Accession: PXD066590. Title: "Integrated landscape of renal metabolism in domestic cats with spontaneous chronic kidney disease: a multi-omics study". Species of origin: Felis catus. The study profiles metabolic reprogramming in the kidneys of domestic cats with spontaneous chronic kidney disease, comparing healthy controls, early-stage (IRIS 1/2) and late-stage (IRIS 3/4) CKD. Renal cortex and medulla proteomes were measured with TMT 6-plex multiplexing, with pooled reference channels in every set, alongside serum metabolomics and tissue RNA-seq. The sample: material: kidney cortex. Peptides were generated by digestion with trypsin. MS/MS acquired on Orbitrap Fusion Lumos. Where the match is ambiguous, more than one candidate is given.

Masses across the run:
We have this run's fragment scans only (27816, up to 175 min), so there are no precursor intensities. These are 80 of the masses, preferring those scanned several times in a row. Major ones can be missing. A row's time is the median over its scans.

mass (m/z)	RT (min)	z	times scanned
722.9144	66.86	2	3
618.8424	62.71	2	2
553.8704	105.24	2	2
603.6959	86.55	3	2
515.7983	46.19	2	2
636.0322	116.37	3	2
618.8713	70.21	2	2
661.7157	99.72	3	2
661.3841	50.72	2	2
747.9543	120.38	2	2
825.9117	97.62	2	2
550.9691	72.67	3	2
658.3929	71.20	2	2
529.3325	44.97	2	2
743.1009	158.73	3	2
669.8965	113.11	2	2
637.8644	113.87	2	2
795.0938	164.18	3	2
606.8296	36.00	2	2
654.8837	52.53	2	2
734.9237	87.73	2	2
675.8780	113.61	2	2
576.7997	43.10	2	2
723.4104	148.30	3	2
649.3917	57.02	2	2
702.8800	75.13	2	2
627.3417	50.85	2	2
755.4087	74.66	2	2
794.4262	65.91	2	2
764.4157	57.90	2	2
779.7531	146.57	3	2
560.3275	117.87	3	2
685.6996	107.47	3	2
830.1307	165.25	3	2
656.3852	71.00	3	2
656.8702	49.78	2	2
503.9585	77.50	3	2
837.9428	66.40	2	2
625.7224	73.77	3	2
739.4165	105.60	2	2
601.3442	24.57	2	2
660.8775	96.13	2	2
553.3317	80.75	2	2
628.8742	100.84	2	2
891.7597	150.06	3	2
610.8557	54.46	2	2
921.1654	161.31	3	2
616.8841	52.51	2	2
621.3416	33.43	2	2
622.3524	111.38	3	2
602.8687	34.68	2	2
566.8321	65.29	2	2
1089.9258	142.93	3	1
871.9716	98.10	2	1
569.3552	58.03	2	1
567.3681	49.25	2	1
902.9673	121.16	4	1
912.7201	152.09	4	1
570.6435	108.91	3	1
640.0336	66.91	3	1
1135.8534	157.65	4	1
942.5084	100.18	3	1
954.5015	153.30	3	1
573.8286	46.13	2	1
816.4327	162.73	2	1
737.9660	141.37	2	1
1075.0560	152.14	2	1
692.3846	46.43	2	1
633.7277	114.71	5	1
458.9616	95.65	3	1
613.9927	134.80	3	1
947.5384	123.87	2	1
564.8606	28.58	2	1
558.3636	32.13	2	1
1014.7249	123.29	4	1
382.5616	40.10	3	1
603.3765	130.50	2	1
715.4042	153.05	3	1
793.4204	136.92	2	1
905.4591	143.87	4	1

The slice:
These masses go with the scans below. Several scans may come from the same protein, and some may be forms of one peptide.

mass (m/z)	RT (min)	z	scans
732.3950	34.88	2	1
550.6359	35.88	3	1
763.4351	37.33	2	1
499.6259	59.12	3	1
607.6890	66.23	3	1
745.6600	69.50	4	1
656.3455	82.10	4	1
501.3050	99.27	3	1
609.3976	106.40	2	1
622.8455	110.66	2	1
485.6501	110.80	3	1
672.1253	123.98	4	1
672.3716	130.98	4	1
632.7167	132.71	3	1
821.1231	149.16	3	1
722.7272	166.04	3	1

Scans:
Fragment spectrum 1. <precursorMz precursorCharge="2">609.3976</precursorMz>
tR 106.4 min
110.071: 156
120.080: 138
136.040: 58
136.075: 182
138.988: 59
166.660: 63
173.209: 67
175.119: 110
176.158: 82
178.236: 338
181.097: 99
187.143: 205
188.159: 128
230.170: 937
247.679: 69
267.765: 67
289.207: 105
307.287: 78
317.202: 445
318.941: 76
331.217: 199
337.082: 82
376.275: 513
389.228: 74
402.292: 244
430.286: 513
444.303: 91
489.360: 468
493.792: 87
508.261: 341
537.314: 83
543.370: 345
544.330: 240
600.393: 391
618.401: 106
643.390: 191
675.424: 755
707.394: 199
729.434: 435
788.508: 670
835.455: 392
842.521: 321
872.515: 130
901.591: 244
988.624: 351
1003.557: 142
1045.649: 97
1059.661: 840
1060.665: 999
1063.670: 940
Peak identities: 376.275 -> y1+ | 489.360 -> y2+ | 618.401 -> y3+ | 675.424 -> y4+ | 788.508 -> y5+ | 901.591 -> y6+ | 317.202 -> b1+ | 430.286 -> b2+ | 543.370 -> b3+ | 600.393 -> b4+ | 729.434 -> b5+ | 842.521 -> b6+ | 289.207 -> a1+ | 402.292 -> a2+ | 230.170 -> whole tag
Leading candidate: (+229.16)-SILGELK(+229.16) (confidence 0.95)
Protein: X-prolyl aminopeptidase 1 (XPNPEP1, A0ABI7W044)

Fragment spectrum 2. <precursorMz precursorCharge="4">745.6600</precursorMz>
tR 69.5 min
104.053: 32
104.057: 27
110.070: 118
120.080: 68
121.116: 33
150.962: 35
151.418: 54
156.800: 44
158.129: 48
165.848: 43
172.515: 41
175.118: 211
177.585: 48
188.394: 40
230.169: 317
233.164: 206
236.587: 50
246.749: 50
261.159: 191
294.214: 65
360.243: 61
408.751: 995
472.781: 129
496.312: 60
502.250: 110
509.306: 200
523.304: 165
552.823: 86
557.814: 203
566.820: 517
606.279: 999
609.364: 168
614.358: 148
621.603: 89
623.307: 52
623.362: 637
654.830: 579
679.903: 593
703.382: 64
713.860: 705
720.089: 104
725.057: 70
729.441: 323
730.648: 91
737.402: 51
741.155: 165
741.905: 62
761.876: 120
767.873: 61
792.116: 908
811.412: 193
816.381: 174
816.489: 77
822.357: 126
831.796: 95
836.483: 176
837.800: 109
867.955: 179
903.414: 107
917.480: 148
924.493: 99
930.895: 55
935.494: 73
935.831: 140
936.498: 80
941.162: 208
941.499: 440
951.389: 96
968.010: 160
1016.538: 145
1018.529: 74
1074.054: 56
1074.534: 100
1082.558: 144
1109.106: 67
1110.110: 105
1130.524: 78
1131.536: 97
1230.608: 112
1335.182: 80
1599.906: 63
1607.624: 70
Peak identities: 175.118 -> y1+ | 606.279 -> y4+ | 822.357 -> y6+ | 951.389 -> y7+ | 654.830 -> y8++ | 761.876 -> y10++ | 811.412 -> y11++ | 867.955 -> y12++ | 924.493 -> y13++ | 968.010 -> y14++ | 1018.529 -> y15++ | 1082.558 -> y16++ | 294.214 -> b1++ | 816.489 -> b4+ | 408.751 -> b4++ | 472.781 -> b5++ | 523.304 -> b6++ | 566.820 -> b7++ | 623.362 -> b8++ | 679.903 -> b9++ | 729.441 -> b10++ | 836.483 -> b12++ | 720.089 -> b14+++ | 792.116 -> b16+++ | 837.800 -> b17+++ | 935.831 -> b19+++ | 1074.054 -> y16-NH3++ | 557.814 -> b7-H2O++ | 614.358 -> b8-H2O++ | 741.155 -> prec-H2O++++ | 703.382 -> int. DK(+229.16)ET | 104.053 -> immonium M | 110.070 -> immonium H | 230.169 -> whole tag
Leading candidate: (+229.16)-K(+229.16)GGDQTSLLVVDK(+229.16)ETDHMYR (confidence 0.99)
Protein: PDZ domain-containing protein (PDZK1, A0ABI7ZKX1)

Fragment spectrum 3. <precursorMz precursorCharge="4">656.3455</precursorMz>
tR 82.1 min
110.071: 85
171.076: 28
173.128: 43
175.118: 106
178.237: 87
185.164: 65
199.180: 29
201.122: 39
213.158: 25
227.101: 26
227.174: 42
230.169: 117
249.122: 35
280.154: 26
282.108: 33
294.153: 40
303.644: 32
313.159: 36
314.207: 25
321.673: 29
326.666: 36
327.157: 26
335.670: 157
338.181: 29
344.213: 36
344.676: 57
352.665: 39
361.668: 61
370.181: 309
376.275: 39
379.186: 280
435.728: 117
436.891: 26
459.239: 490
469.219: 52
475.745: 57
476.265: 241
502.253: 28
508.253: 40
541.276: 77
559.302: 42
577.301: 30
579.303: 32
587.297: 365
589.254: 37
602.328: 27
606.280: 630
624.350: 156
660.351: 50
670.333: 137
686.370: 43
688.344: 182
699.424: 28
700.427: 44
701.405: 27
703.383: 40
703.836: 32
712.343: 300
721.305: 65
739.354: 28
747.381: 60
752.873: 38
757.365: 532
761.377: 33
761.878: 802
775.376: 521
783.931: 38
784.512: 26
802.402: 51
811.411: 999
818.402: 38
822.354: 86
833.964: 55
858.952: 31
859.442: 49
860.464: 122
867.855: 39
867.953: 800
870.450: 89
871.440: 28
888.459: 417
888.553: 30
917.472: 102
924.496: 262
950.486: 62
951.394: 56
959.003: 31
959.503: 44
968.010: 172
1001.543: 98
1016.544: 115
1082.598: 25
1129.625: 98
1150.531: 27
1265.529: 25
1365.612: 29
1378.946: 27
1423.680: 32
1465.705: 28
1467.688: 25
Against scan 2, this peptide measures about 357.26 Da lighter. The peaks in common include that scan's y4+, y6+, y7+, y10++, y11++, y12++, y13++ and y14++. Moved by the same mass: scan 2's b4+ to 459.239 (b3+ here).
Peak identities: 175.118 -> y1+ | 338.181 -> y2+ | 469.219 -> y3+ | 606.280 -> y4+ | 303.644 -> y4++ | 721.305 -> y5+ | 822.354 -> y6+ | 951.394 -> y7+ | 436.891 -> y8+++ | 1423.680 -> y9+ | 712.343 -> y9++ | 761.878 -> y10++ | 508.253 -> y10+++ | 811.411 -> y11++ | 541.276 -> y11+++ | 867.953 -> y12++ | 924.496 -> y13++ | 968.010 -> y14++ | 344.213 -> b2+ | 459.239 -> b3+ | 587.297 -> b4+ | 688.344 -> b5+ | 775.376 -> b6+ | 888.459 -> b7+ | 1001.543 -> b8+ | 589.254 -> y4-NH3+ | 703.836 -> y9-NH3++ | 752.873 -> y10-H2O++ | 802.402 -> y11-H2O++ | 858.952 -> y12-H2O++ | 859.442 -> y12-NH3++ | 959.003 -> y14-H2O++ | 959.503 -> y14-NH3++ | 670.333 -> b5-H2O+ | 757.365 -> b6-H2O+ | 870.450 -> b7-H2O+ | 871.440 -> b7-NH3+ | 1082.598 -> b9-H2O+ | 559.302 -> a4+ | 660.351 -> a5+ | 747.381 -> a6+ | 860.464 -> a7+ | 173.128 -> int. SL-CO | 185.164 -> int. LV-CO | 199.180 -> int. LL-CO | 201.122 -> int. SL | 213.158 -> int. LV | 227.174 -> int. LL | 314.207 -> int. SLL | 602.328 -> int. DK(+229.16)E | 701.405 -> int. VDK(+229.16)E | 703.383 -> int. DK(+229.16)ET | 110.071 -> immonium H | 230.169 -> whole tag
Leading candidate: (+229.16)-GGDQTSLLVVDK(+229.16)ETDHMYR (confidence 0.99)
Protein: PDZ domain-containing protein (PDZK1, A0ABI7ZKX1)

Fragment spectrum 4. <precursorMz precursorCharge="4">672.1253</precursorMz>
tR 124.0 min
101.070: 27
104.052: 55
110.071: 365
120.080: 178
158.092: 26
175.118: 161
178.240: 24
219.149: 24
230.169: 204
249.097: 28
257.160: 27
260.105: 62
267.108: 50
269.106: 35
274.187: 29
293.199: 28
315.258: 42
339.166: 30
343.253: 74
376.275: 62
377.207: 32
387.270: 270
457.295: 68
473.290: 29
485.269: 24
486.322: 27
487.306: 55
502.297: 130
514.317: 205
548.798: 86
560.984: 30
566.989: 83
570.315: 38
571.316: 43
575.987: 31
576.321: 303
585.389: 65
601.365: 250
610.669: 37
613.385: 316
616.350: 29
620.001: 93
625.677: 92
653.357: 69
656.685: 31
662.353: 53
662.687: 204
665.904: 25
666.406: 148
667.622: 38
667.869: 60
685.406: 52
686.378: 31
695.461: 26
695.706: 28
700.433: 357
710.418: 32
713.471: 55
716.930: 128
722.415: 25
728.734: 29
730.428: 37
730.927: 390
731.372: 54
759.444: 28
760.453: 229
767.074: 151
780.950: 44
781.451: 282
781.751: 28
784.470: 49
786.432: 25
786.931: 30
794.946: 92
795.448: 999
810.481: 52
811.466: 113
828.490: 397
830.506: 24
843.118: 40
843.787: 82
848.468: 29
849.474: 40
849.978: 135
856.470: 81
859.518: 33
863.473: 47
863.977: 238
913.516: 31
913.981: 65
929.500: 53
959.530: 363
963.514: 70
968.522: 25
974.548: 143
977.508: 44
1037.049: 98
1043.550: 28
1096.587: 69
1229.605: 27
Peak identities: 175.118 -> y1+ | 274.187 -> y2+ | 387.270 -> y3+ | 502.297 -> y4+ | 601.365 -> y5+ | 700.433 -> y6+ | 828.490 -> y7+ | 959.530 -> y8+ | 1096.587 -> y9+ | 548.798 -> y9++ | 856.470 -> y12++ | 571.316 -> y12+++ | 913.981 -> y13++ | 963.514 -> y14++ | 1037.049 -> y15++ | 781.751 -> y18+++ | 343.253 -> b1+ | 457.295 -> b2+ | 514.317 -> b3+ | 613.385 -> b4+ | 760.453 -> b5+ | 859.518 -> b6+ | 974.548 -> b7+ | 666.406 -> b8++ | 730.927 -> b9++ | 795.448 -> b10++ | 863.977 -> b11++ | 576.321 -> b11+++ | 929.500 -> b12++ | 620.001 -> b12+++ | 662.687 -> b13+++ | 695.706 -> b14+++ | 728.734 -> b15+++ | 767.074 -> b16+++ | 158.092 -> y1-NH3+ | 257.160 -> y2-NH3+ | 485.269 -> y4-NH3+ | 810.481 -> y7-H2O+ | 811.466 -> y7-NH3+ | 722.415 -> b9-NH3++ | 786.931 -> b10-NH3++ | 315.258 -> a1+ | 486.322 -> a3+ | 585.389 -> a4+ | 667.622 -> prec-H2O++++ | 667.869 -> prec-NH3++++ | 249.097 -> int. EH-H2O | 260.105 -> int. MQ | 267.108 -> int. EH | 269.106 -> int. HM | 473.290 -> int. DK(+229.16) | 487.306 -> int. K(+229.16)E | 616.350 -> int. K(+229.16)EE | 731.372 -> int. DK(+229.16)EE | 101.070 -> immonium Q | 104.052 -> immonium M | 110.071 -> immonium H | 120.080 -> immonium F | 230.169 -> whole tag
Leading candidate: (+229.16)-INGVFVDK(+229.16)EEHMQVVDLVR (confidence 0.99)
Protein: PDZ domain-containing protein (PDZK1, A0ABI7ZKX1)

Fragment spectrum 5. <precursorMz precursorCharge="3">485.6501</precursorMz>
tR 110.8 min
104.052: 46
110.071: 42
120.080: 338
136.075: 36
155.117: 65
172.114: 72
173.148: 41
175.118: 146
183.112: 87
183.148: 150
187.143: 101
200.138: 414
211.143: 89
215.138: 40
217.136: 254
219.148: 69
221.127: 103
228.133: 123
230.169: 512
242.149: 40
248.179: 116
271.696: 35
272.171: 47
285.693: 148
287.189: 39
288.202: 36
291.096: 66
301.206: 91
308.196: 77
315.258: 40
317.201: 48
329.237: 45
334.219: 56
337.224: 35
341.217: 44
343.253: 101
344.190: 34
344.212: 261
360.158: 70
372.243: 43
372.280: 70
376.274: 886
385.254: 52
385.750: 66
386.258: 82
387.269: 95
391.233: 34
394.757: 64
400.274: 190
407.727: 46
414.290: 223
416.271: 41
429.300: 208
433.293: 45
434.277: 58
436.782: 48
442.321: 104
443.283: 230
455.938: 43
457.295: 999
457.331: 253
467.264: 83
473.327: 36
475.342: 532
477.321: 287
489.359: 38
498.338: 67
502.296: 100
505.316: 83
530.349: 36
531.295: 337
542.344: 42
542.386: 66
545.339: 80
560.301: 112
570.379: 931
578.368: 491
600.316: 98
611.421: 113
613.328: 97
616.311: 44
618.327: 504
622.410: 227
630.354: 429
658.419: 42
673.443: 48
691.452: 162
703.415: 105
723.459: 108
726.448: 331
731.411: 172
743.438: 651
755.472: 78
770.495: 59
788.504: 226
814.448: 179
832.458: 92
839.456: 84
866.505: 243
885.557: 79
Peak identities: 376.274 -> y1+ | 477.321 -> y2+ | 578.368 -> y3+ | 691.452 -> y4+ | 788.504 -> y5+ | 394.757 -> y5++ | 885.557 -> y6+ | 443.283 -> y6++ | 344.212 -> b1+ | 457.295 -> b2+ | 570.379 -> b3+ | 673.443 -> y4-H2O+ | 337.224 -> y4-H2O++ | 770.495 -> y5-H2O+ | 385.750 -> y5-H2O++ | 434.277 -> y6-H2O++ | 429.300 -> a2+ | 542.386 -> a3+ | 308.196 -> int. IPP | 230.169 -> whole tag
Leading candidate: (+229.16)-NIIPPLTTK(+229.16) (confidence 0.99)
Protein: ATP-dependent (S)-NAD(P)H-hydrate dehydratase (CARKD, A0ABI7WHA6)

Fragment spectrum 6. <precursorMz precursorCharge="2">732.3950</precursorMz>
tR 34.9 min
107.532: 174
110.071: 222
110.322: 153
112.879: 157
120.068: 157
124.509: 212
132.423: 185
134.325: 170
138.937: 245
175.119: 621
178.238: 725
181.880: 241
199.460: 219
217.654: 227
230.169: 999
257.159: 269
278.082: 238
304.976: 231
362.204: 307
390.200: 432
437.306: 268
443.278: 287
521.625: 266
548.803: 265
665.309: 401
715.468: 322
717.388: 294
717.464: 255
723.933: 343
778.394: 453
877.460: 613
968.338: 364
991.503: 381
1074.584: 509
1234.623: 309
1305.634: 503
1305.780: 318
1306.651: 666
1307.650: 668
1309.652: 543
Peak identities: 175.119 -> y1+ | 1074.584 -> y10+ | 390.200 -> b1+ | 665.309 -> b4+ | 778.394 -> b5+ | 877.460 -> b6+ | 991.503 -> b7+ | 257.159 -> y2-NH3+ | 362.204 -> a1+ | 230.169 -> whole tag
Leading candidate: (+229.16)-C(+57.02)STSIVNQAVR (confidence 0.99)
Protein: PDZ and LIM domain protein 2 (A0ABI8A1V2)

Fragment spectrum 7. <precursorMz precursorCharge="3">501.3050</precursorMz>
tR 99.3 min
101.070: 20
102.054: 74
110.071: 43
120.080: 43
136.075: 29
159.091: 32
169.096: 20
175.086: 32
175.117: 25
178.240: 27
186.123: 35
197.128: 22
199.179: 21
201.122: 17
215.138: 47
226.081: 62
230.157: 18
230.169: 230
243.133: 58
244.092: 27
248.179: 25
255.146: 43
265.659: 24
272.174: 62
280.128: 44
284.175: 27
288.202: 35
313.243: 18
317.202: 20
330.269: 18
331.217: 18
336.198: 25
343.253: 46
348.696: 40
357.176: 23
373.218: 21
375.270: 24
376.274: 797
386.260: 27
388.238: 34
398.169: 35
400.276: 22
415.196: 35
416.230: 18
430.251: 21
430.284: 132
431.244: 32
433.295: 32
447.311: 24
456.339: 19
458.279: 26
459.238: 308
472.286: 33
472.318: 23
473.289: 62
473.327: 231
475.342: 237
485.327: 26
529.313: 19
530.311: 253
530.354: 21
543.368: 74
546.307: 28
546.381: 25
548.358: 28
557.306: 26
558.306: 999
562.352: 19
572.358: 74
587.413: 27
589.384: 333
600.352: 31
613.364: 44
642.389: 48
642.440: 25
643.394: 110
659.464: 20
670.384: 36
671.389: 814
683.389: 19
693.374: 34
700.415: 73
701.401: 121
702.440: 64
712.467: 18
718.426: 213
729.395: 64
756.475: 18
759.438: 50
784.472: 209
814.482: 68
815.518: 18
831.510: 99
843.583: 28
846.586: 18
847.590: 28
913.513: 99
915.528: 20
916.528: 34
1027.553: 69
Peak identities: 376.274 -> y1+ | 475.342 -> y2+ | 589.384 -> y3+ | 718.426 -> y4+ | 831.510 -> y5+ | 459.238 -> b2+ | 558.306 -> b3+ | 671.389 -> b4+ | 784.472 -> b5+ | 913.513 -> b6+ | 1027.553 -> b7+ | 572.358 -> y3-NH3+ | 700.415 -> y4-H2O+ | 701.401 -> y4-NH3+ | 814.482 -> y5-NH3+ | 317.202 -> a1+ | 431.244 -> a2+ | 530.311 -> a3+ | 643.394 -> a4+ | 756.475 -> a5+ | 215.138 -> int. LE-CO | 226.081 -> int. EN-H2O | 243.133 -> int. LE | 244.092 -> int. EN | 357.176 -> int. LEN | 102.054 -> immonium E | 230.169 -> whole tag
Leading candidate: (+229.16)-DNVLLENVK(+229.16) (confidence 0.99)
Protein: ATP-dependent (S)-NAD(P)H-hydrate dehydratase (CARKD, A0ABI7WHA6)

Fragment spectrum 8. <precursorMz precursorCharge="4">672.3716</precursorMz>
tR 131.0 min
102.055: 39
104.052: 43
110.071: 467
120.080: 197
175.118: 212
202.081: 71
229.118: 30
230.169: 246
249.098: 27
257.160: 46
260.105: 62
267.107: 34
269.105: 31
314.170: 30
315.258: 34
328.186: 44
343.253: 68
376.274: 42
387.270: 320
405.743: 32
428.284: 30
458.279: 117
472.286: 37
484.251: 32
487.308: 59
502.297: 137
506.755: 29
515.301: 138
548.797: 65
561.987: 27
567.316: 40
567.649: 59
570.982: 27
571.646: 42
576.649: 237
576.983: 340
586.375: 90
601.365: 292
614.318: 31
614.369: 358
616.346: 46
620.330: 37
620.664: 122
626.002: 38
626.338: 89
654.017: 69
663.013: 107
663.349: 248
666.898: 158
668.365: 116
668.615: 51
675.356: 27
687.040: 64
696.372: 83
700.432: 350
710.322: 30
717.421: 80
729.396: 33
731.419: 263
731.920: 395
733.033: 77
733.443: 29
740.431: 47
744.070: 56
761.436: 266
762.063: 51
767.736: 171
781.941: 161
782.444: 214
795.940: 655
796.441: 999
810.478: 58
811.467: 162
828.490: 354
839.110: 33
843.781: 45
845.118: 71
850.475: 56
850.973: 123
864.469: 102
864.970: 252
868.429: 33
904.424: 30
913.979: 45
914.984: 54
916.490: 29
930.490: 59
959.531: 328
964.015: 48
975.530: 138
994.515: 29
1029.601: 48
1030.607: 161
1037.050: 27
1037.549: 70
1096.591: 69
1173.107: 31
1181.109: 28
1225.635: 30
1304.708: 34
Against scan 4, this peptide measures about 0.99 Da heavier. Shared peaks include that scan's y5+, y6+, y7+, y8+, y9+, y9++, y13++ and y15++. Shifted by that mass: scan 4's b2+ to 458.279, b3+ to 515.301, b4+ to 614.369, b5+ to 761.436, b7+ to 975.530.
Peak identities: 175.118 -> y1+ | 387.270 -> y3+ | 502.297 -> y4+ | 601.365 -> y5+ | 700.432 -> y6+ | 828.490 -> y7+ | 959.531 -> y8+ | 1096.591 -> y9+ | 548.797 -> y9++ | 1225.635 -> y10+ | 913.979 -> y13++ | 1037.050 -> y15++ | 343.253 -> b1+ | 458.279 -> b2+ | 515.301 -> b3+ | 614.369 -> b4+ | 761.436 -> b5+ | 975.530 -> b7+ | 666.898 -> b8++ | 731.419 -> b9++ | 795.940 -> b10++ | 864.469 -> b11++ | 576.649 -> b11+++ | 620.330 -> b12+++ | 663.013 -> b13+++ | 257.160 -> y2-NH3+ | 810.478 -> y7-H2O+ | 811.467 -> y7-NH3+ | 405.743 -> y7-H2O++ | 315.258 -> a1+ | 487.308 -> a3+ | 586.375 -> a4+ | 733.443 -> a5+ | 229.118 -> int. DL | 249.098 -> int. EH-H2O | 260.105 -> int. MQ | 267.107 -> int. EH | 269.105 -> int. HM | 314.170 -> int. VVD | 328.186 -> int. VDL | 616.346 -> int. K(+229.16)EE | 102.055 -> immonium E | 104.052 -> immonium M | 110.071 -> immonium H | 120.080 -> immonium F | 230.169 -> whole tag | 576.983 -> b11+++ M+1 | 663.349 -> b13+++ M+1 | 731.920 -> b9++ M+1 | 796.441 -> b10++ M+1
Leading candidate: (+229.16)-IN(+0.98)GVFVDK(+229.16)EEHMQVVDLVR (confidence 0.99)
Protein: PDZ domain-containing protein (PDZK1, A0ABI7ZKX1)

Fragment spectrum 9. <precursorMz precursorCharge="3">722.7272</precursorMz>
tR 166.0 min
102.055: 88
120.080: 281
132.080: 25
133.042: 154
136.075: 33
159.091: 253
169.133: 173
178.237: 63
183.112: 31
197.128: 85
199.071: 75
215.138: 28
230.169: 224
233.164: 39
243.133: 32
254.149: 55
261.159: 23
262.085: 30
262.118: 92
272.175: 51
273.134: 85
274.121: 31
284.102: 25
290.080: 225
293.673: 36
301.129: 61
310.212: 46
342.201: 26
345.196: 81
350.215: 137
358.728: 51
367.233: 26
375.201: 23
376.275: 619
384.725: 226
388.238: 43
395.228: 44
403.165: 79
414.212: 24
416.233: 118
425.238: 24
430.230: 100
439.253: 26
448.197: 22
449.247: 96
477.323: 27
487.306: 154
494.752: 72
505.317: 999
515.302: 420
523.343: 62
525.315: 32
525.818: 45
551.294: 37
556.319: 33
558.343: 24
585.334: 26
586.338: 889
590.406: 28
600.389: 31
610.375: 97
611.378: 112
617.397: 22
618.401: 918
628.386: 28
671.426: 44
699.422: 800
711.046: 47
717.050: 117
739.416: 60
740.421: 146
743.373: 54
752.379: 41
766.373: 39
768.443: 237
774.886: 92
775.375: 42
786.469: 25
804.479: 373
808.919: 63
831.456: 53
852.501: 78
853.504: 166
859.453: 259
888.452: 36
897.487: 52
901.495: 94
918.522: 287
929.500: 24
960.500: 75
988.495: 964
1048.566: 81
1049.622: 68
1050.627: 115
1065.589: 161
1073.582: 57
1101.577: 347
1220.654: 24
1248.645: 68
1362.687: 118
Peak identities: 376.275 -> y1+ | 505.317 -> y2+ | 618.401 -> y3+ | 804.479 -> y4+ | 918.522 -> y5+ | 1065.589 -> y6+ | 551.294 -> y11+++ | 345.196 -> b1+ | 416.233 -> b2+ | 515.302 -> b3+ | 586.338 -> b4+ | 699.422 -> b5+ | 859.453 -> b6+ | 988.495 -> b7+ | 1101.577 -> b8+ | 1248.645 -> b9+ | 1362.687 -> b10+ | 600.389 -> y3-H2O+ | 786.469 -> y4-H2O+ | 901.495 -> y5-NH3+ | 1048.566 -> y6-NH3+ | 388.238 -> a2+ | 487.306 -> a3+ | 558.343 -> a4+ | 671.426 -> a5+ | 831.456 -> a6+ | 960.500 -> a7+ | 1073.582 -> a8+ | 1220.654 -> a9+ | 717.050 -> prec-NH3+++ | 215.138 -> int. EL-CO | 233.164 -> int. LF-CO | 243.133 -> int. EL | 261.159 -> int. LF | 262.085 -> int. C(+57.02)E-CO | 262.118 -> int. FN | 273.134 -> int. NW-CO | 274.121 -> int. LC(+57.02) | 290.080 -> int. C(+57.02)E | 301.129 -> int. NW | 375.201 -> int. LFN | 403.165 -> int. LC(+57.02)E | 414.212 -> int. NWL | 448.197 -> int. FNW | 102.055 -> immonium E | 120.080 -> immonium F | 133.042 -> immonium C(cam) | 159.091 -> immonium W | 230.169 -> whole tag
Leading candidate: (+229.16)-DAVALC(+57.02)ELFNWLEK(+229.16) (confidence 0.99)
Protein: X-prolyl aminopeptidase 1 (XPNPEP1, A0ABI7W044)

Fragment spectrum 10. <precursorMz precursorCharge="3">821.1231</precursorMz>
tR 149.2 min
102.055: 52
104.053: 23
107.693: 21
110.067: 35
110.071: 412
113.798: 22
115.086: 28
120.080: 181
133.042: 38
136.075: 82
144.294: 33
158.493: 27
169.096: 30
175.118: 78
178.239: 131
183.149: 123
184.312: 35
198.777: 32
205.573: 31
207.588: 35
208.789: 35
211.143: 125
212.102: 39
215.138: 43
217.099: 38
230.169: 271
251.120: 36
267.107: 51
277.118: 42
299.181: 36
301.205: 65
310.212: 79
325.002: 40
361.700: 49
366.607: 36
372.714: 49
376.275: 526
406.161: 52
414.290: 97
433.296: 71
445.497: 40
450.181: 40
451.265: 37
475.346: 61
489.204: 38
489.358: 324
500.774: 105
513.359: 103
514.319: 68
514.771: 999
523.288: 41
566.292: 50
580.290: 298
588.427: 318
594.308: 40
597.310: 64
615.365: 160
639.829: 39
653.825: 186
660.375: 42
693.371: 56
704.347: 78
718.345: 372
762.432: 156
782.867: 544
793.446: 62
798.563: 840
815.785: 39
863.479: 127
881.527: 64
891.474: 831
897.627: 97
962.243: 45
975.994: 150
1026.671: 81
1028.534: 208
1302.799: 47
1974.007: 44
Peak identities: 376.275 -> y1+ | 489.358 -> y2+ | 588.427 -> y3+ | 798.563 -> y5+ | 897.627 -> y6+ | 1026.671 -> y7+ | 514.319 -> b3+ | 615.365 -> b4+ | 762.432 -> b5+ | 891.474 -> b6+ | 1028.534 -> b7+ | 514.771 -> b7++ | 580.290 -> b8++ | 653.825 -> b9++ | 718.345 -> b10++ | 782.867 -> b11++ | 863.479 -> a6+ | 183.149 -> int. PI-CO | 211.143 -> int. PI | 215.138 -> int. IT | 267.107 -> int. EH | 277.118 -> int. FE | 310.212 -> int. VPI | 406.161 -> int. FEE | 102.055 -> immonium E | 104.053 -> immonium M | 110.071 -> immonium H | 120.080 -> immonium F | 230.169 -> whole tag
Leading candidate: (+229.16)-GNITFEHMFEEVPIVIK(+229.16) (confidence 0.99)
Protein: Eukaryotic translation initiation factor 3 subunit H (EIF3H, A0ABI7XPJ9)

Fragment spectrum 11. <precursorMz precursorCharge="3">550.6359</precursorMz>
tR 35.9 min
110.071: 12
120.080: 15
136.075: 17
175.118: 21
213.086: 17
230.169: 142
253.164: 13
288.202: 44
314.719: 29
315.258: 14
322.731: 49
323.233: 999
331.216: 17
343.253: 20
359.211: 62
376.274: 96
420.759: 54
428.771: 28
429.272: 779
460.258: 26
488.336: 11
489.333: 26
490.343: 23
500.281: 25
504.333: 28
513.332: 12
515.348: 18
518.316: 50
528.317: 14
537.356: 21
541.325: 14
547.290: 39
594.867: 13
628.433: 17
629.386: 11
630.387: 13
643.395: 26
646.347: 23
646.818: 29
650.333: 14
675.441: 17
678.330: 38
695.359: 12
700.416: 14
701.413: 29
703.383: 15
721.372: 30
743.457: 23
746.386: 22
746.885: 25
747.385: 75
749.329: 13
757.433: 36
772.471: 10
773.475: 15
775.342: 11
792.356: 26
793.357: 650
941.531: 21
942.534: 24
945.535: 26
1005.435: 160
Peak identities: 376.274 -> y1+ | 323.233 -> y3++ | 429.272 -> y5++ | 646.347 -> y9++ | 359.211 -> b1+ | 460.258 -> b2+ | 547.290 -> b3+ | 678.330 -> b4+ | 793.357 -> b5+ | 1005.435 -> b7+ | 515.348 -> y2-NH3+ | 628.433 -> y3-NH3+ | 314.719 -> y3-NH3++ | 743.457 -> y4-NH3+ | 420.759 -> y5-NH3++ | 775.342 -> b5-H2O+ | 331.216 -> a1+ | 650.333 -> a4+ | 213.086 -> int. DP | 230.169 -> whole tag
Leading candidate: (+229.16)-ETSMDPDLRK(+229.16) (confidence 0.99)
Protein: Sepiapterin reductase (SPR, A0ABI7XKL8)

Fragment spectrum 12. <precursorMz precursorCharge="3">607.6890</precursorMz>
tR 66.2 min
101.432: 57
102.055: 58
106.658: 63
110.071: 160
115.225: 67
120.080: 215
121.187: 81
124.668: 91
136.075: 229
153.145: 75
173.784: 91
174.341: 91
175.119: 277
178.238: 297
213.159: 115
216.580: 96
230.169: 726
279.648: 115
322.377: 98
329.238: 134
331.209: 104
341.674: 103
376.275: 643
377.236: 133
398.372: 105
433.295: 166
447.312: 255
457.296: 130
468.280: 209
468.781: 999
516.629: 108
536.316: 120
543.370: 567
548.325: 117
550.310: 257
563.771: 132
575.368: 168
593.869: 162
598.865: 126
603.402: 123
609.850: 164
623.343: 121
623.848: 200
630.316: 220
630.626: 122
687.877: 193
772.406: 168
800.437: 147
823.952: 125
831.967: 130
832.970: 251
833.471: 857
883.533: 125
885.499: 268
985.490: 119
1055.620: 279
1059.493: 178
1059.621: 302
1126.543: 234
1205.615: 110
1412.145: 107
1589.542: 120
Peak identities: 376.275 -> y1+ | 447.312 -> y2+ | 575.368 -> y3+ | 885.499 -> y5+ | 468.781 -> b4++ | 550.310 -> b5++ | 623.848 -> b6++ | 687.877 -> b7++ | 120.080 -> immonium F | 136.075 -> immonium Y | 230.169 -> whole tag
Leading candidate: (+229.16)-K(+229.16)AYDYFQAK(+229.16) (confidence 0.98)
Protein: PDZ domain-containing protein (PDZK1, A0ABI7ZKX1)

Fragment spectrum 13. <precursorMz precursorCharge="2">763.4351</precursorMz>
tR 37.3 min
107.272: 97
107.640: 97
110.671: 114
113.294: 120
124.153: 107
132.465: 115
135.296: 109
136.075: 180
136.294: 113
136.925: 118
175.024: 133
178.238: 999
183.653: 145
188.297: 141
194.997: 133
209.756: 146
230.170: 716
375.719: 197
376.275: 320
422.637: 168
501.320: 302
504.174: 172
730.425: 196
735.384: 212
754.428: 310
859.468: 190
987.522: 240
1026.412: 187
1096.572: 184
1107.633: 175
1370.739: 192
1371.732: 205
Peak identities: 376.275 -> y1+ | 1096.572 -> y7+ | 501.320 -> b3+ | 730.425 -> b5+ | 859.468 -> b6+ | 987.522 -> b7+ | 754.428 -> prec-H2O++ | 136.075 -> immonium Y | 230.170 -> whole tag
Leading candidate: (+229.16)-SLATQEQYK(+229.16) (confidence 0.99)
Protein: SSD domain-containing protein (NPC1, A0ABI7WIA5)

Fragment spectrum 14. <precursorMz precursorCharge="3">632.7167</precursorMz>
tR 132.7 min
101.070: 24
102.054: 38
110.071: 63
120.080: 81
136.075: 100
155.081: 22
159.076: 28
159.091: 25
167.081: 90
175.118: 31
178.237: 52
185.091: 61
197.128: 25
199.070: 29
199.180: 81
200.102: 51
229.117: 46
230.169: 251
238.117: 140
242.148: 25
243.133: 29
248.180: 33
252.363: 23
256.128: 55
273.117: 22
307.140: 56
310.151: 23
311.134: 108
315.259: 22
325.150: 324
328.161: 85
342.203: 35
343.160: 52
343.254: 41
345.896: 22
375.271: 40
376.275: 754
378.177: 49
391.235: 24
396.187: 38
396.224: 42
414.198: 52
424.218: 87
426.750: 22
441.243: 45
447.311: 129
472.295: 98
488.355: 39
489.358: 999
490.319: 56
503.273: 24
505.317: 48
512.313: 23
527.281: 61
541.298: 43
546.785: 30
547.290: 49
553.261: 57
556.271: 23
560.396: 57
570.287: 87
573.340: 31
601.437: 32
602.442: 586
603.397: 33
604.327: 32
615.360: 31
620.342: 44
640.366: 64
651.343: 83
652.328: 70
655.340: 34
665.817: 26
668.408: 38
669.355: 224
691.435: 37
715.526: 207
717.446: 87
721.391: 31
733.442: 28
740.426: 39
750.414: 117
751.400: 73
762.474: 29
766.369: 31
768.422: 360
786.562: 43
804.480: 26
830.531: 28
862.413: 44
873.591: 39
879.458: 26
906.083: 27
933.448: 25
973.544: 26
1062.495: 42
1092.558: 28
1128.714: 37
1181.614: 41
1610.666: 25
Peak identities: 376.275 -> y1+ | 489.358 -> y2+ | 602.442 -> y3+ | 715.526 -> y4+ | 786.562 -> y5+ | 873.591 -> y6+ | 1128.714 -> y9+ | 200.102 -> b2+ | 328.161 -> b3+ | 441.243 -> b4+ | 570.287 -> b5+ | 669.355 -> b6+ | 768.422 -> b7+ | 1181.614 -> b12+ | 310.151 -> b3-H2O+ | 311.134 -> b3-NH3+ | 424.218 -> b4-NH3+ | 553.261 -> b5-NH3+ | 651.343 -> b6-H2O+ | 652.328 -> b6-NH3+ | 750.414 -> b7-H2O+ | 751.400 -> b7-NH3+ | 1092.558 -> b11-H2O+ | 101.070 -> a1+ | 740.426 -> a7+ | 159.076 -> int. SA | 167.081 -> int. PS-H2O | 185.091 -> int. PS | 197.128 -> int. VP | 229.117 -> int. EV | 238.117 -> int. PSA-H2O | 242.148 -> int. QI | 243.133 -> int. IE | 256.128 -> int. PSA | 342.203 -> int. IEV | 343.160 -> int. PSAS | 414.198 -> int. PSASA | 527.281 -> int. PSASAL | 102.054 -> immonium E | 230.169 -> whole tag
Leading candidate: QAQIEVVPSASALIIK(+229.16) (confidence 0.99)
Protein: Large ribosomal subunit protein uL11 (A0ABI7XD17)

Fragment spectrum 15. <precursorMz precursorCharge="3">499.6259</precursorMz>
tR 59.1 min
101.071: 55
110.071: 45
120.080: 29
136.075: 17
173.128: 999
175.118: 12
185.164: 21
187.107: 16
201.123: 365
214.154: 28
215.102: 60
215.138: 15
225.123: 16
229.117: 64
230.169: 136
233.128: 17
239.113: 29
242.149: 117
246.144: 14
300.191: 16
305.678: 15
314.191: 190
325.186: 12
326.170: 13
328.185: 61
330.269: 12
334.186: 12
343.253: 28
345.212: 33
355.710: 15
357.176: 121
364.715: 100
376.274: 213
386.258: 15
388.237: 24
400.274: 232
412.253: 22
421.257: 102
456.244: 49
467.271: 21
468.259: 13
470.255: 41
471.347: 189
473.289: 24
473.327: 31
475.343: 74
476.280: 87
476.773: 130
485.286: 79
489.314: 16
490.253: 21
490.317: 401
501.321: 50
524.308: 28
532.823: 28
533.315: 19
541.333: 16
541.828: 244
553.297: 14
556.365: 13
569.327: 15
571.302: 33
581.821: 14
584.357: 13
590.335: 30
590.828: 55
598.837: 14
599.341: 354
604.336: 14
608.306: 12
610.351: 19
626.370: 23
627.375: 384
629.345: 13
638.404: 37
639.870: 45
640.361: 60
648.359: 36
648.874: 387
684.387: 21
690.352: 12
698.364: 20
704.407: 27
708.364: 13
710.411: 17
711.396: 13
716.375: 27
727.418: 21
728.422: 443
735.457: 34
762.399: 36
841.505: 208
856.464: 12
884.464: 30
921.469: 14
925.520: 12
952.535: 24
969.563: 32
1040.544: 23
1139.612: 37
Peak identities: 376.274 -> y1+ | 490.317 -> y2+ | 627.375 -> y3+ | 314.191 -> y3++ | 728.422 -> y4+ | 364.715 -> y4++ | 841.505 -> y5+ | 421.257 -> y5++ | 969.563 -> y6+ | 485.286 -> y6++ | 541.828 -> y7++ | 599.341 -> y8++ | 648.874 -> y9++ | 201.123 -> b2+ | 300.191 -> b3+ | 473.289 -> y2-NH3+ | 610.351 -> y3-NH3+ | 305.678 -> y3-NH3++ | 710.411 -> y4-H2O+ | 711.396 -> y4-NH3+ | 355.710 -> y4-H2O++ | 412.253 -> y5-H2O++ | 952.535 -> y6-NH3+ | 476.280 -> y6-H2O++ | 476.773 -> y6-NH3++ | 532.823 -> y7-H2O++ | 533.315 -> y7-NH3++ | 590.335 -> y8-H2O++ | 590.828 -> y8-NH3++ | 639.870 -> y9-H2O++ | 640.361 -> y9-NH3++ | 173.128 -> a2+ | 187.107 -> int. VD-CO | 214.154 -> int. LQ-CO | 215.102 -> int. VD | 215.138 -> int. LT | 229.117 -> int. DL | 239.113 -> int. TH | 242.149 -> int. LQ | 328.185 -> int. LVD | 357.176 -> int. DLQ | 456.244 -> int. VDLQ | 101.071 -> immonium Q | 110.071 -> immonium H | 230.169 -> whole tag
Leading candidate: SLVDLQLTHNK(+229.16) (confidence 0.99)
Protein: Lumican (LUM, A0ABI7X631)

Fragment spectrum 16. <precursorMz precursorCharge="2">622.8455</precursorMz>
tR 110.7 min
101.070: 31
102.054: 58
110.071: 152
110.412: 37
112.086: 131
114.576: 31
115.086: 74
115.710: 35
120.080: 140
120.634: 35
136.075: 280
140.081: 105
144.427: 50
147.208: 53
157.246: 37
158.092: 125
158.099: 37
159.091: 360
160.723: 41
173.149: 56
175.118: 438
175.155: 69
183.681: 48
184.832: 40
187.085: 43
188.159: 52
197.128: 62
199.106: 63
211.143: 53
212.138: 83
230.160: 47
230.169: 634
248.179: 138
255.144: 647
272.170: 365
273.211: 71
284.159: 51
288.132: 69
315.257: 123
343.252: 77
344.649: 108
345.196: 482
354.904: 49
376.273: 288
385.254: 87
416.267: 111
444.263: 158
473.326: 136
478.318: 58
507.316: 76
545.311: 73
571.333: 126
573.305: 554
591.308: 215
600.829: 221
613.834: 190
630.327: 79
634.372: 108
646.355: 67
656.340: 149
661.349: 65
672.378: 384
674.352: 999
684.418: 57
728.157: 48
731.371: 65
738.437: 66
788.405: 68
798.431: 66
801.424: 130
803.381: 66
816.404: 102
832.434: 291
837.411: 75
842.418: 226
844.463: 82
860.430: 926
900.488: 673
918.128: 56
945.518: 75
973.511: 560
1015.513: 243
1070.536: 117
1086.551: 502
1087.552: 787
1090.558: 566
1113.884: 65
Peak identities: 175.118 -> y1+ | 272.170 -> y2+ | 385.254 -> y3+ | 571.333 -> y4+ | 672.378 -> y5+ | 801.424 -> y6+ | 900.488 -> y7+ | 345.196 -> b1+ | 444.263 -> b2+ | 573.305 -> b3+ | 674.352 -> b4+ | 860.430 -> b5+ | 973.511 -> b6+ | 158.092 -> y1-NH3+ | 255.144 -> y2-NH3+ | 656.340 -> b4-H2O+ | 842.418 -> b5-H2O+ | 416.267 -> a2+ | 545.311 -> a3+ | 646.355 -> a4+ | 832.434 -> a5+ | 945.518 -> a6+ | 613.834 -> prec-H2O++ | 211.143 -> int. LP | 288.132 -> int. TW | 102.054 -> immonium E | 112.086 -> immonium R-NH3 | 159.091 -> immonium W | 230.169 -> whole tag
Leading candidate: (+229.16)-DVETWLPR (confidence 0.99)
Protein: ATP-dependent (S)-NAD(P)H-hydrate dehydratase (CARKD, A0ABI7WHA6)

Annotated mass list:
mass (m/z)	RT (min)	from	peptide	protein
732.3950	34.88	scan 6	(+229.16)-C(+57.02)STSIVNQAVR	PDZ and LIM domain protein 2 (A0ABI8A1V2)
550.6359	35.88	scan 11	(+229.16)-ETSMDPDLRK(+229.16)	SPR
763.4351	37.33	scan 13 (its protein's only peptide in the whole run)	(+229.16)-SLATQEQYK(+229.16)	NPC1 (rests on one peptide)
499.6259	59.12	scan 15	SLVDLQLTHNK(+229.16)	LUM
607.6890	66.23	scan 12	(+229.16)-K(+229.16)AYDYFQAK(+229.16)	PDZK1
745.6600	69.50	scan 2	(+229.16)-K(+229.16)GGDQTSLLVVDK(+229.16)ETDHMYR	PDZK1
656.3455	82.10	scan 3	(+229.16)-GGDQTSLLVVDK(+229.16)ETDHMYR	PDZK1
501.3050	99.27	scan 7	(+229.16)-DNVLLENVK(+229.16)	CARKD
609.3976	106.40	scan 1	(+229.16)-SILGELK(+229.16)	XPNPEP1
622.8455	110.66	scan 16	(+229.16)-DVETWLPR	CARKD
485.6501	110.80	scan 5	(+229.16)-NIIPPLTTK(+229.16)	CARKD
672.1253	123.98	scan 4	(+229.16)-INGVFVDK(+229.16)EEHMQVVDLVR	PDZK1
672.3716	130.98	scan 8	(+229.16)-IN(+0.98)GVFVDK(+229.16)EEHMQVVDLVR	PDZK1
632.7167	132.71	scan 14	QAQIEVVPSASALIIK(+229.16)	Large ribosomal subunit protein uL11 (A0ABI7XD17)
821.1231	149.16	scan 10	(+229.16)-GNITFEHMFEEVPIVIK(+229.16)	EIF3H
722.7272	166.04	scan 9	(+229.16)-DAVALC(+57.02)ELFNWLEK(+229.16)	XPNPEP1

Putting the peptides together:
- Scans 1 and 9: 2 peptides of X-prolyl aminopeptidase 1 (XPNPEP1, A0ABI7W044). These scans cover residues 318-324 and 385-398 of its 671 residues.
- Scans 2, 3, 4, 8 and 12: 4 peptides of PDZ domain-containing protein (PDZK1, A0ABI7ZKX1). These scans cover residues 133-151, 385-404 and 531-539 of its 592 residues.
- Scans 5, 7 and 16: 3 peptides of ATP-dependent (S)-NAD(P)H-hydrate dehydratase (CARKD, A0ABI7WHA6). These scans cover residues 30-38, 108-115 and 128-136 of its 318 residues.